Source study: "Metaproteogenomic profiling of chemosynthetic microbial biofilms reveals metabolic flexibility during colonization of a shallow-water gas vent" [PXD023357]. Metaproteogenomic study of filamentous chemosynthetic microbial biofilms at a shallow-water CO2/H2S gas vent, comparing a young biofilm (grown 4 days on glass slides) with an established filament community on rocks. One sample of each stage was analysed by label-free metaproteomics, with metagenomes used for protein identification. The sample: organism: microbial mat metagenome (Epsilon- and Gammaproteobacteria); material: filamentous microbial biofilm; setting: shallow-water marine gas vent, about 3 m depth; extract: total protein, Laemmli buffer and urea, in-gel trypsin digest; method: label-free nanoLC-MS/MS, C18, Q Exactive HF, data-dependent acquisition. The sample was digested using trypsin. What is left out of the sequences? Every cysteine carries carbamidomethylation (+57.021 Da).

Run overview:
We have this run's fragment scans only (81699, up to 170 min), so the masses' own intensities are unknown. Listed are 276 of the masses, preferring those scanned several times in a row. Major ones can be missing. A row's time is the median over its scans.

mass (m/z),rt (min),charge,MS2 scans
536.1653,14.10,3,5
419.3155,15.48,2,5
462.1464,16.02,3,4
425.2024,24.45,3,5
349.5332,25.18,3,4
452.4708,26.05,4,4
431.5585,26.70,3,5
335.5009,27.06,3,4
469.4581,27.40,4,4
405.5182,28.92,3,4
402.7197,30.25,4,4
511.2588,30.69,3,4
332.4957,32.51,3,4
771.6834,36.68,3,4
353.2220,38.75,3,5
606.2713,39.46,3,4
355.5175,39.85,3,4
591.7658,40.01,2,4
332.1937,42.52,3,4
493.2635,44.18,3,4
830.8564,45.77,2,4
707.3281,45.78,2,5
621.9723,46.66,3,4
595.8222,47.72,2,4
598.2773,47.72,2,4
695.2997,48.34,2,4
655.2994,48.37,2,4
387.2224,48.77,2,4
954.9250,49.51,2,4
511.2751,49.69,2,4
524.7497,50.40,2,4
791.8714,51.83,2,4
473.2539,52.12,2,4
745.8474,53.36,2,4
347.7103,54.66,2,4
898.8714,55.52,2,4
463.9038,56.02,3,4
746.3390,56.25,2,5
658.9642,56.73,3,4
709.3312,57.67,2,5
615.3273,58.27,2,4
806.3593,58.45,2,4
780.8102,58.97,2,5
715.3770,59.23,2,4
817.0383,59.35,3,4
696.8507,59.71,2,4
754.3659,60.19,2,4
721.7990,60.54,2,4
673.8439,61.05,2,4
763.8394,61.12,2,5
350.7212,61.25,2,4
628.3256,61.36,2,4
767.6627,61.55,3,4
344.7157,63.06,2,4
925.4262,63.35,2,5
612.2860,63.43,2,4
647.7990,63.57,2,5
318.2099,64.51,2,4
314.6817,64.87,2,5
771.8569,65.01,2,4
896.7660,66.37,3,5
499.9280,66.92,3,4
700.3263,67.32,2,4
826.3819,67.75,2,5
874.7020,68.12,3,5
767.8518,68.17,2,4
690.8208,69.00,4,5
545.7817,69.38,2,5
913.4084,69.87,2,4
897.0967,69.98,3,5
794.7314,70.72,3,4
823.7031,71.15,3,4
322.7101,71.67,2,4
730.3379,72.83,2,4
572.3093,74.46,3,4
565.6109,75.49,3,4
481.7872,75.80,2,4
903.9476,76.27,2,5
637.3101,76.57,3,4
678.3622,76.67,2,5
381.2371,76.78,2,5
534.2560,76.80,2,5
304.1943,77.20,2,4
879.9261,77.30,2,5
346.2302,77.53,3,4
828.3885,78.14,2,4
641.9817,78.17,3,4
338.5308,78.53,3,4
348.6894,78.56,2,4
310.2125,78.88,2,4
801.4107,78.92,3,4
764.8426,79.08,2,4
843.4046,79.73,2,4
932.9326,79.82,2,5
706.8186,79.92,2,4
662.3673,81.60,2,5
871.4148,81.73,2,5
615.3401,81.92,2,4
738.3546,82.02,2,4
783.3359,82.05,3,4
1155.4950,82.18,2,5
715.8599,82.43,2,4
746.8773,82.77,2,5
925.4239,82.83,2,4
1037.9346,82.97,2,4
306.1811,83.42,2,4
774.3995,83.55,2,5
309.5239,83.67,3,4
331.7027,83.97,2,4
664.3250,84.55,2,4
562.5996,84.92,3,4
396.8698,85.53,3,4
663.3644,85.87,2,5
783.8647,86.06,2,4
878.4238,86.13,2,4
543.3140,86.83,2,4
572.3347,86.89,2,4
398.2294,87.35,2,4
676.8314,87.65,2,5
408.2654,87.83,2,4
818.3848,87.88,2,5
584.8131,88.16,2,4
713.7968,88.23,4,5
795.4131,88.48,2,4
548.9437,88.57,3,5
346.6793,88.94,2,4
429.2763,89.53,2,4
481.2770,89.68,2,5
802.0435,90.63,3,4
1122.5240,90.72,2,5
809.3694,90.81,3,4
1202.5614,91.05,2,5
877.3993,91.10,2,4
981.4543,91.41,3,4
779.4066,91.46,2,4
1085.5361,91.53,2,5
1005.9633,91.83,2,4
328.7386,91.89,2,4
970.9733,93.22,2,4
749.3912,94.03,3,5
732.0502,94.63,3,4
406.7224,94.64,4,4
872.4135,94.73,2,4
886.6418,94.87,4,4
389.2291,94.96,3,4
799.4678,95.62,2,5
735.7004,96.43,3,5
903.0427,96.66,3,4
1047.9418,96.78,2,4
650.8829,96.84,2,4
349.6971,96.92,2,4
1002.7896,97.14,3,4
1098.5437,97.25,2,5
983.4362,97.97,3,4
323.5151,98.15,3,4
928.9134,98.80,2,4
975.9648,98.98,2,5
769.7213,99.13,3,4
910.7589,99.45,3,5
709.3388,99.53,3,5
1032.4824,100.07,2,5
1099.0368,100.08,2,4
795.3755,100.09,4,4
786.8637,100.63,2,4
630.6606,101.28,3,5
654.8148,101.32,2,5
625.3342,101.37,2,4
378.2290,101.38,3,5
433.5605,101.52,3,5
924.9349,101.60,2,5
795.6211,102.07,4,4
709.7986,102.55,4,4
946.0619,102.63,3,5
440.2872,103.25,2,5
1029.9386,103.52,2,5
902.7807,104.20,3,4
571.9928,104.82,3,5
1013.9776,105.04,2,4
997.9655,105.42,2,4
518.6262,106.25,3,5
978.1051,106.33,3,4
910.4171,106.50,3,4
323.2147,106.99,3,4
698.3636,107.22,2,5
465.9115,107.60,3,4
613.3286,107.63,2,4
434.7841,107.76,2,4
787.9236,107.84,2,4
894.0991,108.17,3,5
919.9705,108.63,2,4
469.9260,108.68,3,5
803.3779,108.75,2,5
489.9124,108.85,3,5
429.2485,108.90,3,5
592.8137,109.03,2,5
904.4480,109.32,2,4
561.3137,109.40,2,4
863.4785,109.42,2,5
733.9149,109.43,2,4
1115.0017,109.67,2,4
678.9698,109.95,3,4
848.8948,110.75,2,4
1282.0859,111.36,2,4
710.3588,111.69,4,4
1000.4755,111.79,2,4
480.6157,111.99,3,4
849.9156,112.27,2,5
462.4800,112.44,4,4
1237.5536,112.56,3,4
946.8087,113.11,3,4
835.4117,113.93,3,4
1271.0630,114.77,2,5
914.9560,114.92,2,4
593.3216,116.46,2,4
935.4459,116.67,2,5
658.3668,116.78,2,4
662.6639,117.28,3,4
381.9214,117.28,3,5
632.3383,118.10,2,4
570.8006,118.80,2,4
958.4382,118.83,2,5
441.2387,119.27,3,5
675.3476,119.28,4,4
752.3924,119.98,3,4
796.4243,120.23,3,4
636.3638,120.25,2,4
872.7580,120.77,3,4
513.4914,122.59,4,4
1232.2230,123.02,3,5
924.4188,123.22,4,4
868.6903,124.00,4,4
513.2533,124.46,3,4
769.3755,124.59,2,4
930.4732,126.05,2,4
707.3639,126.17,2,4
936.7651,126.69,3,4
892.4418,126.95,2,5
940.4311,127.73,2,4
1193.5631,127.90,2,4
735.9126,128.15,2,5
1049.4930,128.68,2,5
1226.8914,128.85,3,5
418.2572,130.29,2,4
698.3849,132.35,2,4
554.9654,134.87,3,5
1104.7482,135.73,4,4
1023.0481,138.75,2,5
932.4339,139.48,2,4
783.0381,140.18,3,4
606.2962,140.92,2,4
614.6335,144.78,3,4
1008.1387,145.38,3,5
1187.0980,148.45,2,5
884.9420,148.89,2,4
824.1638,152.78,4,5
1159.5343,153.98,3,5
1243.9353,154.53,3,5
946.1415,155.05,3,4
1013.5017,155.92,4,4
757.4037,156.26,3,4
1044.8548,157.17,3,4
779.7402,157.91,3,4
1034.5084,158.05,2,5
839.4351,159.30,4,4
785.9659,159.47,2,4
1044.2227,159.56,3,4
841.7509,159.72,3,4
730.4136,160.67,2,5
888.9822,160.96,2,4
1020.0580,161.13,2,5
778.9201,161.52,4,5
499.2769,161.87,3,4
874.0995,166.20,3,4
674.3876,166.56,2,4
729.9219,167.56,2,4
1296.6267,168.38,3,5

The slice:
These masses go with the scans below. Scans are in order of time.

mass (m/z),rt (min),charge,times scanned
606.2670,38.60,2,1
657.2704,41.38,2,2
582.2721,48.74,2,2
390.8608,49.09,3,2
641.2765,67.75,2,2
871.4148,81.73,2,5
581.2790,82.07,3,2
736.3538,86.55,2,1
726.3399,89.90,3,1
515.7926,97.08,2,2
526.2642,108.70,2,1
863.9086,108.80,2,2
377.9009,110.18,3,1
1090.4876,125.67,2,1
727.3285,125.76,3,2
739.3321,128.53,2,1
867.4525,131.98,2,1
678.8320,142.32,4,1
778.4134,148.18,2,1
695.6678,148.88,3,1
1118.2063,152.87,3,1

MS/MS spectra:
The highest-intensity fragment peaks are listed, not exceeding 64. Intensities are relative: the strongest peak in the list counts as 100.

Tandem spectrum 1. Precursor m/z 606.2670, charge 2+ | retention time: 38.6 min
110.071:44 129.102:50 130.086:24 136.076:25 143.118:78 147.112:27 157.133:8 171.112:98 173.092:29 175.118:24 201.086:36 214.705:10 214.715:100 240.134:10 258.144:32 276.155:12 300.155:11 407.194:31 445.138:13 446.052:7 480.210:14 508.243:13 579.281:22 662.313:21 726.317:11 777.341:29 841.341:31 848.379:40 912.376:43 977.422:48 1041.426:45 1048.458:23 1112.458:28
ID: VAEADM[+15.9949]ATMEK [high, 99%]
Annotated peaks: y1+ at 147.112, y2+ at 276.155, y3+ at 407.194, y4+ at 508.243, y5+ at 579.281, y6+ at 726.317, y7+ at 841.341, y8+ at 912.376, y9+ at 1041.426, y10+ at 1112.458, b2+ at 171.112, b3+ at 300.155, y1-H2O+ at 129.102, y1-NH3+ at 130.086, y2-H2O+ at 258.144, y6-CH4SO+ at 662.313, y7-CH4SO+ at 777.341, y8-CH4SO+ at 848.379, y9-CH4SO+ at 977.422, y10-CH4SO+ at 1048.458, a2+ at 143.118, AT internal at 173.092, AE internal at 201.086

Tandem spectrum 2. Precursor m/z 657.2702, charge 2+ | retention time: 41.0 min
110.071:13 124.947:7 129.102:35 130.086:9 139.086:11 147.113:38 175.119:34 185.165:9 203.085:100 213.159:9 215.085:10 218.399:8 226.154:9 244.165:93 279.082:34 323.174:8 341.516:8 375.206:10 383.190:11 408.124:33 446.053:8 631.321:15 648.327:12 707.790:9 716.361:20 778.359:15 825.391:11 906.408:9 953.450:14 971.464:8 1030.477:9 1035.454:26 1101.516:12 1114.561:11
ID: M[+15.9949]MEQM[+15.9949]GQAMPK [low, 60%]; MM[+15.9949]EQM[+15.9949]GQAMPK [very low, 35%]
Same sequence; the site is what is uncertain.
Annotated peaks for the leading candidate: y1+ at 147.113, y2+ at 244.165, y3+ at 375.206, y6+ at 631.321, y7+ at 778.359, y8+ at 906.408, y9+ at 1035.454, b2+ at 279.082, b3+ at 408.124, y1-H2O+ at 129.102, y1-NH3+ at 130.086, y2-H2O+ at 226.154, y9-CH4SO+ at 971.464, b2-CH4SO+ at 215.085, AM internal at 203.085

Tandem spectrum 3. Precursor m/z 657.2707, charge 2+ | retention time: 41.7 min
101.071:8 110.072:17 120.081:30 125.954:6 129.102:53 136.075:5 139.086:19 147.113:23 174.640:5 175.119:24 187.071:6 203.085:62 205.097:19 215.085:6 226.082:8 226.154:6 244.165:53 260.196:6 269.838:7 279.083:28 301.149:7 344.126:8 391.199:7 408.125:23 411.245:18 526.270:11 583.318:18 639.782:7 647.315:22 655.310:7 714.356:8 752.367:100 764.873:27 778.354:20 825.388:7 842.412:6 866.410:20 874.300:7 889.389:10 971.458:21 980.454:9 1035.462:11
ID: M[+15.9949]MEQMGQAM[+15.9949]PK [medium, 70%]; MM[+15.9949]EQMGQAM[+15.9949]PK [very low, 25%]
Same sequence; the site is what is uncertain.
Annotated peaks for the leading candidate: y1+ at 147.113, y2+ at 244.165, y3+ at 391.199, y6+ at 647.315, y7+ at 778.354, y9+ at 1035.462, b2+ at 279.083, b3+ at 408.125, y1-H2O+ at 129.102, y2-H2O+ at 226.154, y6-CH4SO+ at 583.318, y7-CH4SO+ at 714.356, y8-CH4SO+ at 842.412, y8-NH3+ at 889.389, y9-CH4SO+ at 971.458, b2-CH4SO+ at 215.085, b3-CH4SO+ at 344.126, Q immonium at 101.071
Likely interfering peptide: FGENNPEDHVR [z=2] - y1+ at 175.119, b2+ at 205.097, y3+ at 411.245, y4+ at 526.270, y5+ at 655.310, y6+ at 752.367, y7+ at 866.410, y8+ at 980.454

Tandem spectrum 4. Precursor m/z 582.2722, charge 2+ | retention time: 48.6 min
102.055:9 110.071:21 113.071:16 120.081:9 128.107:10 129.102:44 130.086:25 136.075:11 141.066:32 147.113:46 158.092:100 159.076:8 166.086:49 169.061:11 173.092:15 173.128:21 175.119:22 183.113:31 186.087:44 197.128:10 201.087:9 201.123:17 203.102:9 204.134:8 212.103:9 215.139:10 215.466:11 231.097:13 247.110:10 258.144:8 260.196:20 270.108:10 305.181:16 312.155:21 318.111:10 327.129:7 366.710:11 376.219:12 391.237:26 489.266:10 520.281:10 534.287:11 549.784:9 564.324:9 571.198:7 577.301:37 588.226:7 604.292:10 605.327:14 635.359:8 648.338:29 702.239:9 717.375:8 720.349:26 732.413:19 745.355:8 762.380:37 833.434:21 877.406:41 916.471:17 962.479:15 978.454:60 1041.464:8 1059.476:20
ID: NATDNAGEMIK [high, 99%]
Annotated peaks: y1+ at 147.113, y2+ at 260.196, y3+ at 391.237, y4+ at 520.281, y5+ at 577.301, y6+ at 648.338, y7+ at 762.380, y8+ at 877.406, y9+ at 978.454, b2+ at 186.087, y1-H2O+ at 129.102, y1-NH3+ at 130.086, y7-NH3+ at 745.355, b2-NH3+ at 169.061, b3-NH3+ at 270.108, a2+ at 158.092, AT internal at 173.092, GEM internal at 318.111, E immonium at 102.055

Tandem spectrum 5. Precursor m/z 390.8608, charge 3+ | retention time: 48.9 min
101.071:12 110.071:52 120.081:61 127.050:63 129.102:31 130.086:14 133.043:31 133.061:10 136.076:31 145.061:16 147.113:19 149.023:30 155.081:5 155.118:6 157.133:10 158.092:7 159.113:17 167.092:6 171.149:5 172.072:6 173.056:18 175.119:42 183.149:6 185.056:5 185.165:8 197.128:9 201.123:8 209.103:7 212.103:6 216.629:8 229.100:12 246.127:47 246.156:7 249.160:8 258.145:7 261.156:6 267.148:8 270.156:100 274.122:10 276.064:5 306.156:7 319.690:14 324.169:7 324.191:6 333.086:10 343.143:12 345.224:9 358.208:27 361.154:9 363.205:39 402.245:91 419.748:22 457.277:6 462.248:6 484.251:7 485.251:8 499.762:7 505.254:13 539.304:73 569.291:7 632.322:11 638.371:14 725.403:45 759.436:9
ID: GDCLSVHGVAR [high, 99%]
Annotated peaks: y1+ at 175.119, y2+ at 246.156, y3+ at 345.224, y4+ at 402.245, y5+ at 539.304, y5++ at 270.156, y6+ at 638.371, y6++ at 319.690, y7+ at 725.403, y7++ at 363.205, y8++ at 419.748, y9++ at 499.762, b2+ at 173.056, b3+ at 333.086, y1-NH3+ at 158.092, a2+ at 145.061, LS internal at 201.123, CL-CO internal at 246.127, CL internal at 274.122, DC internal at 276.064, SVH-H2O internal at 306.156, SVH internal at 324.169, CLS-H2O internal at 343.143, CLS internal at 361.154, H immonium at 110.071, C(cam) immonium at 133.043

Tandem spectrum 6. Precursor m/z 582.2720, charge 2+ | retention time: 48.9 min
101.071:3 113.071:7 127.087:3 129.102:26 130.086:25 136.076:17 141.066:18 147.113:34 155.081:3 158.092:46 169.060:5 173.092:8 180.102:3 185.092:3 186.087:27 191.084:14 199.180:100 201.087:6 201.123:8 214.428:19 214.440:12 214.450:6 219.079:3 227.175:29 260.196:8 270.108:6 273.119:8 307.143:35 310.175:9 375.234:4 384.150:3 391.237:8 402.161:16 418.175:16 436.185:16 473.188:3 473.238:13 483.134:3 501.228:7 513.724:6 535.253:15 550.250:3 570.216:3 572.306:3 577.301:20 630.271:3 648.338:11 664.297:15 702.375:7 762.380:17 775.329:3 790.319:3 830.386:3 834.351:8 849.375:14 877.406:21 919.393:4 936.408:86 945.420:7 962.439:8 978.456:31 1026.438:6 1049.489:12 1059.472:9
The same precursor as scan 4 and at about the same time. The peaks in common include scan 4's y1+, y2+, y3+, y5+, y6+, y7+, y8+ and y9+.
ID: NATDNAGEMIK [high, 99%]
Annotated peaks: y1+ at 147.113, y2+ at 260.196, y3+ at 391.237, y5+ at 577.301, y6+ at 648.338, y7+ at 762.380, y8+ at 877.406, y9+ at 978.456, y10+ at 1049.489, b2+ at 186.087, b4+ at 402.161, y1-H2O+ at 129.102, y1-NH3+ at 130.086, b2-NH3+ at 169.060, b3-NH3+ at 270.108, b4-H2O+ at 384.150, b6-NH3+ at 570.216, a2+ at 158.092

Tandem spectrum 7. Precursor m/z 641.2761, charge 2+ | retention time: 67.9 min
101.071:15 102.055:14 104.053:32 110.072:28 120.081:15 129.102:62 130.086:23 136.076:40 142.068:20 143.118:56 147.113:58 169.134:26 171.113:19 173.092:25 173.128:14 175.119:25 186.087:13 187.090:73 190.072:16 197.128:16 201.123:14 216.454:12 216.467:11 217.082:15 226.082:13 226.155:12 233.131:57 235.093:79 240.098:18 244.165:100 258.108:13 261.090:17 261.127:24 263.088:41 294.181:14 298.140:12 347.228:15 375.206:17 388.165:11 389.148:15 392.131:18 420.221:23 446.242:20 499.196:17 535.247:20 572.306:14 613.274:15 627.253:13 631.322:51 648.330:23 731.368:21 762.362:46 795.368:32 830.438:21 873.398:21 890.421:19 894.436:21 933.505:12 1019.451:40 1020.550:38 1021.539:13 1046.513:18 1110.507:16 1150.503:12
ID: MMEQMGQAMPK [high, 99%]
Annotated peaks: y1+ at 147.113, y2+ at 244.165, y3+ at 375.206, y4+ at 446.242, y6+ at 631.322, y7+ at 762.362, y8+ at 890.421, y10+ at 1150.503, b2+ at 263.088, b3+ at 392.131, y1-H2O+ at 129.102, y1-NH3+ at 130.086, y2-H2O+ at 226.155, y8-NH3+ at 873.398, a2+ at 235.093, MGQA internal at 388.165, MEQ internal at 389.148, Q immonium at 101.071, E immonium at 102.055, M immonium at 104.053

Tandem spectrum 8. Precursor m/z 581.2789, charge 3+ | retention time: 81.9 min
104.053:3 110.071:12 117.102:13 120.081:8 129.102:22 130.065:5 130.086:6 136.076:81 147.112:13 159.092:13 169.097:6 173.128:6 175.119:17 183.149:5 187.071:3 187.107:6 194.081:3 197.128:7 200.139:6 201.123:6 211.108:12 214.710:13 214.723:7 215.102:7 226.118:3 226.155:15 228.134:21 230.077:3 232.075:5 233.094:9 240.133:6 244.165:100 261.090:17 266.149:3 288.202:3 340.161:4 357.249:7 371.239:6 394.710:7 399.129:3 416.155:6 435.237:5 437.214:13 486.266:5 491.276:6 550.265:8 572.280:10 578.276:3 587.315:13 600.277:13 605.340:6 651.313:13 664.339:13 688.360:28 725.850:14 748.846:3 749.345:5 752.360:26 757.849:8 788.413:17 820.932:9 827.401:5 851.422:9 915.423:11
ID: VQPPAGNYYTTDM[+15.9949]LR [high, 99%]
Annotated peaks: y1+ at 175.119, y2+ at 288.202, y3+ at 435.237, y4+ at 550.265, y5+ at 651.313, y6+ at 752.360, y7+ at 915.423, y13++ at 757.849, b2+ at 228.134, b7+ at 664.339, b8+ at 827.401, y3-CH4SO+ at 371.239, y4-CH4SO+ at 486.266, y5-CH4SO+ at 587.315, y6-CH4SO+ at 688.360, y7-CH4SO+ at 851.422, y13-CH4SO++ at 725.850, y13-H2O++ at 748.846, b2-NH3+ at 211.108, a2+ at 200.139, PAG internal at 226.118, PPA internal at 266.149, PAGN internal at 340.161, PPAGN internal at 437.214, PPAGNY internal at 600.277, M immonium at 104.053, Y immonium at 136.076

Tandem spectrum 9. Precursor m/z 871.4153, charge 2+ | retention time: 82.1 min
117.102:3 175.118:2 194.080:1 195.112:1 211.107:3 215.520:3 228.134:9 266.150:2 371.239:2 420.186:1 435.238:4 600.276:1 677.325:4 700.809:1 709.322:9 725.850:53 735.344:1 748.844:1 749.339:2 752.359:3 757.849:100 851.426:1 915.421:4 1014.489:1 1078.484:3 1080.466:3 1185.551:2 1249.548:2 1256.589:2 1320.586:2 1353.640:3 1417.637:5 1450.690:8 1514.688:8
The same neutral mass as scan 8, in a different charge state and at about the same time. Recurring here: scan 8's b2+, y1+, y3+, y6+, y7+ and y13++.
ID: VQPPAGNYYTTDM[+15.9949]LR [high, 99%]
Annotated peaks: y1+ at 175.118, y3+ at 435.238, y6+ at 752.359, y7+ at 915.421, y8+ at 1078.484, y10+ at 1249.548, y11+ at 1320.586, y12+ at 1417.637, y12++ at 709.322, y13+ at 1514.688, y13++ at 757.849, b2+ at 228.134, y3-CH4SO+ at 371.239, y7-CH4SO+ at 851.426, y8-CH4SO+ at 1014.489, y10-CH4SO+ at 1185.551, y11-CH4SO+ at 1256.589, y12-CH4SO+ at 1353.640, y12-CH4SO++ at 677.325, y12-NH3++ at 700.809, y13-CH4SO+ at 1450.690, y13-CH4SO++ at 725.850, y13-H2O++ at 748.844, y13-NH3++ at 749.339, b2-NH3+ at 211.107, PP internal at 195.112, PPA internal at 266.150, PPAGNY internal at 600.276

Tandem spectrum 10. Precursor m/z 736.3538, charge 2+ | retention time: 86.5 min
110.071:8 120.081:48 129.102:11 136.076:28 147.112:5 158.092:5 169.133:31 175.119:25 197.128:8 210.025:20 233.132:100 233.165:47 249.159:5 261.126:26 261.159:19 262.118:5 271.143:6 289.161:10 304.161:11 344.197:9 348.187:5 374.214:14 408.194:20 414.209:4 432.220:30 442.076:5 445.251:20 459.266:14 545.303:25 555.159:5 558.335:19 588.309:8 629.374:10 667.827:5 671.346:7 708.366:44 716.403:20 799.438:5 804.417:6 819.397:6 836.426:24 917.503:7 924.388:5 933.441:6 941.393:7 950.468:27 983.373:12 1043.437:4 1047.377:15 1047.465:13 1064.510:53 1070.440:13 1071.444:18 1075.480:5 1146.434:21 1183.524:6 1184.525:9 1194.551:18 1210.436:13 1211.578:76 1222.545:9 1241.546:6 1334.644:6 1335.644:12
ID: M[+15.9949]IFNNQYIQER [high, 99%]
Annotated peaks: y1+ at 175.119, y2+ at 304.161, y3+ at 432.220, y4+ at 545.303, y5+ at 708.366, y6+ at 836.426, y7+ at 950.468, y8+ at 1064.510, y9+ at 1211.578, b2+ at 261.126, b3+ at 408.194, y1-NH3+ at 158.092, y3-H2O+ at 414.209, y6-NH3+ at 819.397, y7-NH3+ at 933.441, y9-NH3+ at 1194.551, b2-CH4SO+ at 197.128, b3-CH4SO+ at 344.197, a2+ at 233.132, IF-CO internal at 233.165, IF internal at 261.159, FN internal at 262.118, F immonium at 120.081, Y immonium at 136.076
Likely interfering peptide: EYYRAEEELGTM[+15.9949]SAIAGAAR [z=3] - y4+ at 374.214, y5+ at 445.251, y6+ at 558.335, y7+ at 629.374, y8+ at 716.403, b7+ at 941.393, b8+ at 1070.440, b9+ at 1183.524

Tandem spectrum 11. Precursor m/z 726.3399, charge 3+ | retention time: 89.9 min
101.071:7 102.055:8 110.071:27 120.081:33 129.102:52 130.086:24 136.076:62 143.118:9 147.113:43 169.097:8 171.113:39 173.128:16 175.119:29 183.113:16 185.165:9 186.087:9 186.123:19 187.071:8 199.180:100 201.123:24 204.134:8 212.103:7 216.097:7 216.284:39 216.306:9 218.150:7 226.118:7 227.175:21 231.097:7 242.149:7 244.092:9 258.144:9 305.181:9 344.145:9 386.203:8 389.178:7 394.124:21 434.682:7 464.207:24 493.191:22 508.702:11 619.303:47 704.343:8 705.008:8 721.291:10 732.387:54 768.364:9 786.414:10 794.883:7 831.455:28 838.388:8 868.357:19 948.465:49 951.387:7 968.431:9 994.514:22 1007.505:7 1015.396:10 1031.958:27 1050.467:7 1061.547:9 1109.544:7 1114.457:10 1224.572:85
ID: RFCPCFM[+15.9949]VIGETKEEQK isolated at M+2 [fairly high, 90%]
Annotated peaks: y1+ at 147.113, y8+ at 948.465, y9+ at 1061.547, b3+ at 464.207, b5+ at 721.291, b6+ at 868.357, b6++ at 434.682, b7+ at 1015.396, b8+ at 1114.457, y1-H2O+ at 129.102, y1-NH3+ at 130.086, y2-NH3+ at 258.144, y3-H2O+ at 386.203, b8-CH4SO+ at 1050.467, prec-CH4SO+++ at 704.343, Q immonium at 101.071, E immonium at 102.055, F immonium at 120.081

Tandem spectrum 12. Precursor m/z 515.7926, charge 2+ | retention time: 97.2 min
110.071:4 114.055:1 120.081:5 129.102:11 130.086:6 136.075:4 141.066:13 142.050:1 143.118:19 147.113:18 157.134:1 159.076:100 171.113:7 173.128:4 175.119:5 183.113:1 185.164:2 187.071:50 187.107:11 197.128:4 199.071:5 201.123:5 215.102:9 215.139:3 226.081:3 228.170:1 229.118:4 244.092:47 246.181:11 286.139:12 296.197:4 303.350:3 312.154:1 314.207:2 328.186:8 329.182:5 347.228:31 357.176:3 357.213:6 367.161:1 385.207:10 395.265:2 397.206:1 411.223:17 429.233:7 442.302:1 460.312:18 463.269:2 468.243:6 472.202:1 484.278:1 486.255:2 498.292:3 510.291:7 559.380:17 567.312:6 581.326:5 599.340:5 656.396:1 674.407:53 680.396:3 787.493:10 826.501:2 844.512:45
ID: DAGLDVITVK [high, 99%]
Annotated peaks: y1+ at 147.113, y2+ at 246.181, y3+ at 347.228, y4+ at 460.312, y5+ at 559.380, y6+ at 674.407, y7+ at 787.493, y8+ at 844.512, b2+ at 187.071, b3+ at 244.092, b4+ at 357.176, b5+ at 472.202, y1-H2O+ at 129.102, y1-NH3+ at 130.086, y2-H2O+ at 228.170, y4-H2O+ at 442.302, y6-H2O+ at 656.396, y8-H2O+ at 826.501, b3-H2O+ at 226.081, a2+ at 159.076, a4+ at 329.182, GL-CO internal at 143.118, GL internal at 171.113, TV-CO internal at 173.128, TV-H2O internal at 183.113, DV-CO internal at 187.107, IT-H2O internal at 197.128, TV internal at 201.123, DV internal at 215.102, IT internal at 215.139, LD internal at 229.118, GLD internal at 286.139, VIT-H2O internal at 296.197, VIT internal at 314.207, LDV internal at 328.186, GLDV internal at 385.207, DVIT internal at 429.233

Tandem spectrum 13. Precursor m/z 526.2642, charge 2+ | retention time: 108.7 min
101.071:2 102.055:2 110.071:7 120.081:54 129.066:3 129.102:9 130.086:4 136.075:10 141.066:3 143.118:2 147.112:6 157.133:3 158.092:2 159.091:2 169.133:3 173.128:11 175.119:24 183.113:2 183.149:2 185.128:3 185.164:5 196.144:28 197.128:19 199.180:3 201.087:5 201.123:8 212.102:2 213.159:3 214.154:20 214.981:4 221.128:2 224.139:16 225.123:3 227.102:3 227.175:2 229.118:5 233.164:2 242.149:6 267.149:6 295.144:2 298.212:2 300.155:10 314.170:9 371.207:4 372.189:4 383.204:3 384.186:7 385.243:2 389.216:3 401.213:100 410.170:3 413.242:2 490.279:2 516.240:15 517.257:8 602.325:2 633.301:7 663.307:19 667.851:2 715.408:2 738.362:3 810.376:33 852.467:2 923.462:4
ID: QLFFDPER [high, 99%]
Annotated peaks: y1+ at 175.119, y3+ at 401.213, y4+ at 516.240, y5+ at 663.307, y6+ at 810.376, y7+ at 923.462, b2+ at 242.149, b3+ at 389.216, y1-NH3+ at 158.092, y3-H2O+ at 383.204, y3-NH3+ at 384.186, b2-H2O+ at 224.139, b2-NH3+ at 225.123, b3-H2O+ at 371.207, b3-NH3+ at 372.189, b5-H2O+ at 633.301, a1+ at 101.071, a2+ at 214.154, prec-H2O++ at 517.257, PE internal at 227.102, FF-CO internal at 267.149, FF internal at 295.144, FFD internal at 410.170, E immonium at 102.055, F immonium at 120.081

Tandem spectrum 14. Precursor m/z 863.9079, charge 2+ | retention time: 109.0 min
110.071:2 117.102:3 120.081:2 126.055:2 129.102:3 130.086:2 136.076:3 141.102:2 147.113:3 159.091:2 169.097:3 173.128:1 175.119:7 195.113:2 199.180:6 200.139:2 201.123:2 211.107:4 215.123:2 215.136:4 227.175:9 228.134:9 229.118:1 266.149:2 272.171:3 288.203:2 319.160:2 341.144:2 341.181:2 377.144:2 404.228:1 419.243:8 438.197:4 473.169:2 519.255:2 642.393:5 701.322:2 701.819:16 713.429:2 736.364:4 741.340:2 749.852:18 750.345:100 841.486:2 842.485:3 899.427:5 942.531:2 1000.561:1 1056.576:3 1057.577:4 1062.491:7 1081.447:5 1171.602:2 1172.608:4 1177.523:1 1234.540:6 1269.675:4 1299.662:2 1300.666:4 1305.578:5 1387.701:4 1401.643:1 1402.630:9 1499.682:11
Compared with scan 8, the neutral mass is about 15.01 Da lighter. The peaks in common include scan 8's b2+, y1+ and y2+. Shifted by that mass, divided by the ion's charge: that scan's y13++ to 750.345.
ID: VQPPAGN[+0.9840]YYTTDMLR [high, 99%]
Annotated peaks: y1+ at 175.119, y2+ at 288.203, y3+ at 419.243, y6+ at 736.364, y7+ at 899.427, y8+ at 1062.491, y9+ at 1177.523, y10+ at 1234.540, y11+ at 1305.578, y12+ at 1402.630, y12++ at 701.819, y13+ at 1499.682, y13++ at 750.345, b2+ at 228.134, y13-H2O++ at 741.340, b2-NH3+ at 211.107, b4-H2O+ at 404.228, a2+ at 200.139, PA-CO internal at 141.102, PA internal at 169.097, PP internal at 195.113, PPA internal at 266.149, PAGN[+0.9840] internal at 341.144, PPAGN[+0.9840] internal at 438.197, Y immonium at 136.076

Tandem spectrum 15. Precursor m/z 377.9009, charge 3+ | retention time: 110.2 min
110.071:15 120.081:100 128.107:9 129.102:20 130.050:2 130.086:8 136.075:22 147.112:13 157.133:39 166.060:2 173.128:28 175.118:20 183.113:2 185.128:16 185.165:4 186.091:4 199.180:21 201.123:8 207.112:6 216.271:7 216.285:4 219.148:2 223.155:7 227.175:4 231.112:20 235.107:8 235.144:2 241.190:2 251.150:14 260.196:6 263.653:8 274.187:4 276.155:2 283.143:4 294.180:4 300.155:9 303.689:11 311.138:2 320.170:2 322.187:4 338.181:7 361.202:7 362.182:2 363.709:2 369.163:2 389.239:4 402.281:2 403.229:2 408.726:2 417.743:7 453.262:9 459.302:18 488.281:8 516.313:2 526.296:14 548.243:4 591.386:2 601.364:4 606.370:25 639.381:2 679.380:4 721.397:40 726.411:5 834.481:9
ID: IIALDFGVKR [high, 99%]
Annotated peaks: y1+ at 175.118, y3+ at 402.281, y4+ at 459.302, y5+ at 606.370, y5++ at 303.689, y6+ at 721.397, y6++ at 361.202, y7+ at 834.481, y7++ at 417.743, y8++ at 453.262, b2+ at 227.175, a2+ at 199.180, IA-CO internal at 157.133, IA internal at 185.128, ALD internal at 300.155, F immonium at 120.081

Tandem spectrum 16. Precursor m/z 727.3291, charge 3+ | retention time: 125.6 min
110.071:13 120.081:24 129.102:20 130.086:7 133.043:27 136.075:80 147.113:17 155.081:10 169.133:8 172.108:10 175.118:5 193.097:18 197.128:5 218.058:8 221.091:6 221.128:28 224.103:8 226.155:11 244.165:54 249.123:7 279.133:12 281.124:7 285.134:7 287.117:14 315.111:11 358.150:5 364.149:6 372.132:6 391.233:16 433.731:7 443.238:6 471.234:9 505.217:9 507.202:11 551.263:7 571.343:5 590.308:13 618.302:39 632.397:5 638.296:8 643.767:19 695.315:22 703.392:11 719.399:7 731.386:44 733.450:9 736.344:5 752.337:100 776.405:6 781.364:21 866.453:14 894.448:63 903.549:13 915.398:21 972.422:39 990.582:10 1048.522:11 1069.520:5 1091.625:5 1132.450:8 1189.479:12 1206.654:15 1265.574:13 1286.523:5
ID: IGYHFIYPGCGYGGSCFPK [high, 99%]
Annotated peaks: y1+ at 147.113, y2+ at 244.165, y3+ at 391.233, y4+ at 551.263, y5+ at 638.296, y6+ at 695.315, y7+ at 752.337, y8+ at 915.398, y9+ at 972.422, y10+ at 1132.450, y11+ at 1189.479, y12+ at 1286.523, y12++ at 643.767, b4+ at 471.234, b5+ at 618.302, b6+ at 731.386, b7+ at 894.448, b9+ at 1048.522, b11+ at 1265.574, y1-H2O+ at 129.102, y1-NH3+ at 130.086, y2-H2O+ at 226.155, a4+ at 443.238, a5+ at 590.308, a6+ at 703.392, a7+ at 866.453, PG internal at 155.081, GY-CO internal at 193.097, GC internal at 218.058, GY internal at 221.091, HF internal at 285.134, PGC internal at 315.111, GYH internal at 358.150, PGCG internal at 372.132, GYHF internal at 505.217, H immonium at 110.071, F immonium at 120.081, C(cam) immonium at 133.043, Y immonium at 136.075

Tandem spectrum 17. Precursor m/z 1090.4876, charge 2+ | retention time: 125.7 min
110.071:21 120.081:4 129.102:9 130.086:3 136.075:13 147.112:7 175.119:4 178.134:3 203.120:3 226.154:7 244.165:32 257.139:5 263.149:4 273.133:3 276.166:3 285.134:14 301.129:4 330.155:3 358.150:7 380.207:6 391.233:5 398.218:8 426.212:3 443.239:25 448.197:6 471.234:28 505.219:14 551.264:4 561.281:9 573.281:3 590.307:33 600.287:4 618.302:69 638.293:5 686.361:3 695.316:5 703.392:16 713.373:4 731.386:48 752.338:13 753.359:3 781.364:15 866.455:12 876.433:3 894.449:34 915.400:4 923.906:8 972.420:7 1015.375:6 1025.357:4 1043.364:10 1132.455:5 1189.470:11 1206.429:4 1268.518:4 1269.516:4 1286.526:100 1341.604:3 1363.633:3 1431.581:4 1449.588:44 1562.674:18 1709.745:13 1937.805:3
The same neutral mass as scan 16, in a different charge state and at about the same time. Shared peaks include scan 16's y5+, y6+, y7+, y8+, y9+, y10+, y11+ and y12+.
ID: IGYHFIYPGCGYGGSCFPK [high, 99%]
Annotated peaks: y1+ at 147.112, y2+ at 244.165, y3+ at 391.233, y4+ at 551.264, y5+ at 638.293, y6+ at 695.316, y7+ at 752.338, y8+ at 915.400, y9+ at 972.420, y10+ at 1132.455, y11+ at 1189.470, y12+ at 1286.526, y13+ at 1449.588, y14+ at 1562.674, y15+ at 1709.745, y16++ at 923.906, b4+ at 471.234, b5+ at 618.302, b6+ at 731.386, b7+ at 894.449, y1-H2O+ at 129.102, y1-NH3+ at 130.086, y2-H2O+ at 226.154, y12-H2O+ at 1268.518, y13-H2O+ at 1431.581, b5-H2O+ at 600.287, b6-H2O+ at 713.373, b7-H2O+ at 876.433, a4+ at 443.239, a5+ at 590.307, a6+ at 703.392, a7+ at 866.455, HF-CO internal at 257.139, YH-CO internal at 273.133, HF internal at 285.134, YH internal at 301.129, GYH internal at 358.150, HFI internal at 398.218, YHF internal at 448.197, GYHF internal at 505.219, YHFI internal at 561.281, H immonium at 110.071, F immonium at 120.081, Y immonium at 136.075, y12-H2O+ M+1 at 1269.516

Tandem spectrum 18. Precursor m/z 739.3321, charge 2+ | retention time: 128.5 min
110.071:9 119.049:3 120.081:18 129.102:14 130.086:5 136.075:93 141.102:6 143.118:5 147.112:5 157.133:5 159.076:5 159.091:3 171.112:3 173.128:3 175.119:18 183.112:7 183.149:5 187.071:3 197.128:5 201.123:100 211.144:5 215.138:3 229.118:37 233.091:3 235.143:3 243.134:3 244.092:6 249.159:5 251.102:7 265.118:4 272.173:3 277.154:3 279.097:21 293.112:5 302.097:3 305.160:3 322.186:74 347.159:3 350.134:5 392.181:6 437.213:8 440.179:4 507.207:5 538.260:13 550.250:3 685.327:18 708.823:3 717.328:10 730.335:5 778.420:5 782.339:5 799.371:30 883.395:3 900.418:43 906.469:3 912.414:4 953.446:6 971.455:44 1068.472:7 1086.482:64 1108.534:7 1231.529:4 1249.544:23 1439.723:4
ID: DLYDATNFTDFR [high, 99%]
Annotated peaks: y1+ at 175.119, y2+ at 322.186, y3+ at 437.213, y4+ at 538.260, y5+ at 685.327, y6+ at 799.371, y7+ at 900.418, y8+ at 971.455, y9+ at 1086.482, y10+ at 1249.544, b2+ at 229.118, b3+ at 392.181, b4+ at 507.207, y2-NH3+ at 305.160, y6-NH3+ at 782.339, y7-NH3+ at 883.395, y8-H2O+ at 953.446, y9-H2O+ at 1068.472, y10-H2O+ at 1231.529, a2+ at 201.123, DA-CO internal at 159.076, DA internal at 187.071, LY-CO internal at 249.159, YD-CO internal at 251.102, LY internal at 277.154, YD internal at 279.097, YDA internal at 350.134, F immonium at 120.081, Y immonium at 136.075

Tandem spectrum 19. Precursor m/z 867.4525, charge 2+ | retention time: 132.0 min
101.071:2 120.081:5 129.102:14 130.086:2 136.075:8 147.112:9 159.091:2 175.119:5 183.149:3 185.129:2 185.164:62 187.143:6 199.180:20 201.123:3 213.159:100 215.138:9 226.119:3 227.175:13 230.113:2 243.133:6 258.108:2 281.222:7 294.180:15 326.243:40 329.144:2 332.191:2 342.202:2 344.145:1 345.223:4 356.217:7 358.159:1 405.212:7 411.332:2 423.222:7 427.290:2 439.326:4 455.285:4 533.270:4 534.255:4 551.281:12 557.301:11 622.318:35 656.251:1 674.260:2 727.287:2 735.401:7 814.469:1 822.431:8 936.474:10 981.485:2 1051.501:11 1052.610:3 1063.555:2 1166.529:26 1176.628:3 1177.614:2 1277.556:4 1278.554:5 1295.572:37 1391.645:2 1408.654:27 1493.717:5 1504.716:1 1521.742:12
ID: IVILEDDNSIAQEFK [high, 99%]
Annotated peaks: y1+ at 147.112, y2+ at 294.180, y3+ at 423.222, y4+ at 551.281, y5+ at 622.318, y6+ at 735.401, y7+ at 822.431, y8+ at 936.474, y9+ at 1051.501, y10+ at 1166.529, y11+ at 1295.572, y12+ at 1408.654, y13+ at 1521.742, b2+ at 213.159, b3+ at 326.243, b4+ at 439.326, y1-H2O+ at 129.102, y1-NH3+ at 130.086, y3-H2O+ at 405.212, y4-H2O+ at 533.270, y4-NH3+ at 534.255, y11-H2O+ at 1277.556, y11-NH3+ at 1278.554, y13-NH3+ at 1504.716, b9-H2O+ at 981.485, a2+ at 185.164, a4+ at 411.332, IA internal at 185.129, IL-CO internal at 199.180, SI internal at 201.123, LE-CO internal at 215.138, IL internal at 227.175, QE-CO internal at 230.113, LE internal at 243.133, QE internal at 258.108, AQE internal at 329.144, ILE internal at 356.217, LED internal at 358.159, VILE internal at 455.285, Q immonium at 101.071, F immonium at 120.081

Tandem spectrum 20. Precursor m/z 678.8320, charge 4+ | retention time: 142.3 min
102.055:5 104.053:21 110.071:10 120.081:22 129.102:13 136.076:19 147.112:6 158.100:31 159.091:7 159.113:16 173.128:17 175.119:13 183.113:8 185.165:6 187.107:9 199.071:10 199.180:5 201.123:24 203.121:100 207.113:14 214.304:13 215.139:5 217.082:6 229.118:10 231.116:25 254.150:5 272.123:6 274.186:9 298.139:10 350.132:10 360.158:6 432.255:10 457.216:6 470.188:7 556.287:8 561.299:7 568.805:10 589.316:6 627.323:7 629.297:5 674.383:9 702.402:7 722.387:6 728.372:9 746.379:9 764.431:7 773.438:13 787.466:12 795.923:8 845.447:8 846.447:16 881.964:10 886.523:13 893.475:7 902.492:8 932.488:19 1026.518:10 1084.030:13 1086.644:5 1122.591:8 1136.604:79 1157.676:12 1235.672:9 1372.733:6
ID: MVESVDGMTATFAHVPHDILEGISR [fairly high, 85%]; MVESVDGMTATFAHIPHDVLEGISR [very low, 15%]
More than one peptide fits the precursor and some of the fragments.
Annotated peaks for the leading candidate: y1+ at 175.119, y4+ at 432.255, y5+ at 561.299, y6+ at 674.383, y7+ at 787.466, y8+ at 902.492, y10+ at 1136.604, y10++ at 568.805, y11+ at 1235.672, y12+ at 1372.733, y13++ at 722.387, y14++ at 795.923, y15++ at 846.447, y16++ at 881.964, y17++ at 932.488, y19++ at 1026.518, y20++ at 1084.030, b2+ at 231.116, b3+ at 360.158, a2+ at 203.121, SV-CO internal at 159.113, IS-CO internal at 173.128, IS-H2O internal at 183.113, SV internal at 187.107, ES-H2O internal at 199.071, IS internal at 201.123, ES internal at 217.082, VE internal at 229.118, VDG internal at 272.123, TFAH internal at 457.216, E immonium at 102.055, M immonium at 104.053, H immonium at 110.071, F immonium at 120.081

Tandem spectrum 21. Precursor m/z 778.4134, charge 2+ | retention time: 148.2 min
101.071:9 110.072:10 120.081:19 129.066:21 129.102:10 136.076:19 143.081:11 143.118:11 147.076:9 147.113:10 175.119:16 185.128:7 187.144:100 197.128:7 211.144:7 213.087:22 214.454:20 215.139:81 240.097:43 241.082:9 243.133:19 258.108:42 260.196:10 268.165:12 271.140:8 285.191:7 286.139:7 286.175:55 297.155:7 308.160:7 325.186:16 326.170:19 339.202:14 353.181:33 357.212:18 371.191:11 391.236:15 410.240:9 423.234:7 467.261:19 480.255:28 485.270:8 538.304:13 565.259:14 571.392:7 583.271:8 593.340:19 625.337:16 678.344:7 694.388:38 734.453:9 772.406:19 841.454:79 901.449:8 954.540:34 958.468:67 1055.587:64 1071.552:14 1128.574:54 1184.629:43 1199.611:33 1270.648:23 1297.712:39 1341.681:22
ID: TLAAAGIGEFSFMLK [high, 99%]
Annotated peaks: y1+ at 147.113, y2+ at 260.196, y3+ at 391.236, y4+ at 538.304, y5+ at 625.337, y6+ at 772.406, y7+ at 901.449, y8+ at 958.468, y9+ at 1071.552, y10+ at 1128.574, y11+ at 1199.611, y12+ at 1270.648, y13+ at 1341.681, b2+ at 215.139, b3+ at 286.175, b4+ at 357.212, b6+ at 485.270, y1-H2O+ at 129.102, b2-H2O+ at 197.128, b3-H2O+ at 268.165, b4-H2O+ at 339.202, b5-H2O+ at 410.240, b6-H2O+ at 467.261, a2+ at 187.144, AG-CO internal at 101.071, AG internal at 129.066, AA internal at 143.081, LA internal at 185.128, AAAG internal at 271.140, F immonium at 120.081

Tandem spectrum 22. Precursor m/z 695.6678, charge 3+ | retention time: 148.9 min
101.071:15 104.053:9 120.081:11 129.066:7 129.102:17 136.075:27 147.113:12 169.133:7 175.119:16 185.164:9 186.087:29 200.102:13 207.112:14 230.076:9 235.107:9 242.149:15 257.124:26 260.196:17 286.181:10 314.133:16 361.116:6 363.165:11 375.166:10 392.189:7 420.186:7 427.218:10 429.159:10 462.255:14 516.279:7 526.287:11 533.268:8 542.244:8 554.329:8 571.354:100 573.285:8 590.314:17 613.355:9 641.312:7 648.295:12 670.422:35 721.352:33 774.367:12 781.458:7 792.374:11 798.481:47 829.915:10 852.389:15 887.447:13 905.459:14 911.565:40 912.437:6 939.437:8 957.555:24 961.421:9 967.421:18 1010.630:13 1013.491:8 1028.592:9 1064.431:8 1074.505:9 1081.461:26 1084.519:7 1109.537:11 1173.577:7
ID: EYKLEELVNDMMQSDLK [high, 99%]
Annotated peaks: y1+ at 147.113, y2+ at 260.196, y4+ at 462.255, y5+ at 590.314, y6+ at 721.352, y7+ at 852.389, y8+ at 967.421, y9+ at 1081.461, b6+ at 792.374, b7+ at 905.459, y1-H2O+ at 129.102, y5-NH3+ at 573.285, y9-NH3+ at 1064.431, b4-H2O+ at 516.279, b6-H2O+ at 774.367, b7-H2O+ at 887.447, b16-NH3++ at 961.421, NDM internal at 361.116, Q immonium at 101.071, M immonium at 104.053, Y immonium at 136.075

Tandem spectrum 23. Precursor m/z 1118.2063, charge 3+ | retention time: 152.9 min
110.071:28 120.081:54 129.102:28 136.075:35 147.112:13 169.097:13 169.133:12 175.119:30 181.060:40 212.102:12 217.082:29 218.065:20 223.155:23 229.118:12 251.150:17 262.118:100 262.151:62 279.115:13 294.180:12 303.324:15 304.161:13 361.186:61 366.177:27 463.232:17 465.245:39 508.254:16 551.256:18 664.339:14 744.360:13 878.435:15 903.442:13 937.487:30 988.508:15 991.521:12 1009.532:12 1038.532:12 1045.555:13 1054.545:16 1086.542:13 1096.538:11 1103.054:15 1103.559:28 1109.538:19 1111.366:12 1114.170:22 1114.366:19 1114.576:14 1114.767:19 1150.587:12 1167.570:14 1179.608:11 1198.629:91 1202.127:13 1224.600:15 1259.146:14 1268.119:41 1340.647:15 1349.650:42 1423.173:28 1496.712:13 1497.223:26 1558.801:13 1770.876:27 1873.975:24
ID: FNVFFYSNEETTPAFTMKPVEVEVIEER [high, 98%]
Annotated peaks: y1+ at 175.119, y2+ at 304.161, y10+ at 1198.629, y13+ at 1558.801, y16+ at 1873.975, y16++ at 937.487, y18++ at 1038.532, y19++ at 1103.054, y20++ at 1167.570, y21++ at 1224.600, y22++ at 1268.119, y23++ at 1349.650, y24++ at 1423.173, y25++ at 1496.712, b2+ at 262.118, b3+ at 361.186, b4+ at 508.254, y23-H2O++ at 1340.647, PA internal at 169.097, VE internal at 229.118, F immonium at 120.081, Y immonium at 136.075, y19++ M+1 at 1103.559, y25++ M+1 at 1497.223

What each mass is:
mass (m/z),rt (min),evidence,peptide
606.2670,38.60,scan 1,VAEADM[+15.9949]ATMEK
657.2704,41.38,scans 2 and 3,M[+15.9949]MEQMGQAM[+15.9949]PK (site uncertain)
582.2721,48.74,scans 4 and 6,NATDNAGEMIK
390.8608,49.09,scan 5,GDCLSVHGVAR
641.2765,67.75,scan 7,MMEQMGQAMPK
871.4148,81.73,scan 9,VQPPAGNYYTTDM[+15.9949]LR
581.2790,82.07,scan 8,VQPPAGNYYTTDM[+15.9949]LR
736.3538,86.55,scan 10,M[+15.9949]IFNNQYIQER
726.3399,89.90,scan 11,RFCPCFM[+15.9949]VIGETKEEQK isolated at M+2
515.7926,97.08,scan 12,DAGLDVITVK
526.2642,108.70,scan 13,QLFFDPER
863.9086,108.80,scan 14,VQPPAGN[+0.9840]YYTTDMLR
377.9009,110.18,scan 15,IIALDFGVKR
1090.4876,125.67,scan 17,IGYHFIYPGCGYGGSCFPK
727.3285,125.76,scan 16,IGYHFIYPGCGYGGSCFPK
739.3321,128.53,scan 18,DLYDATNFTDFR
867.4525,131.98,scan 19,IVILEDDNSIAQEFK
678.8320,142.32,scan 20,MVESVDGMTATFAHVPHDILEGISR
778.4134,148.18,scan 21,TLAAAGIGEFSFMLK
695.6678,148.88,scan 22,EYKLEELVNDMMQSDLK
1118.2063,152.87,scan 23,FNVFFYSNEETTPAFTMKPVEVEVIEER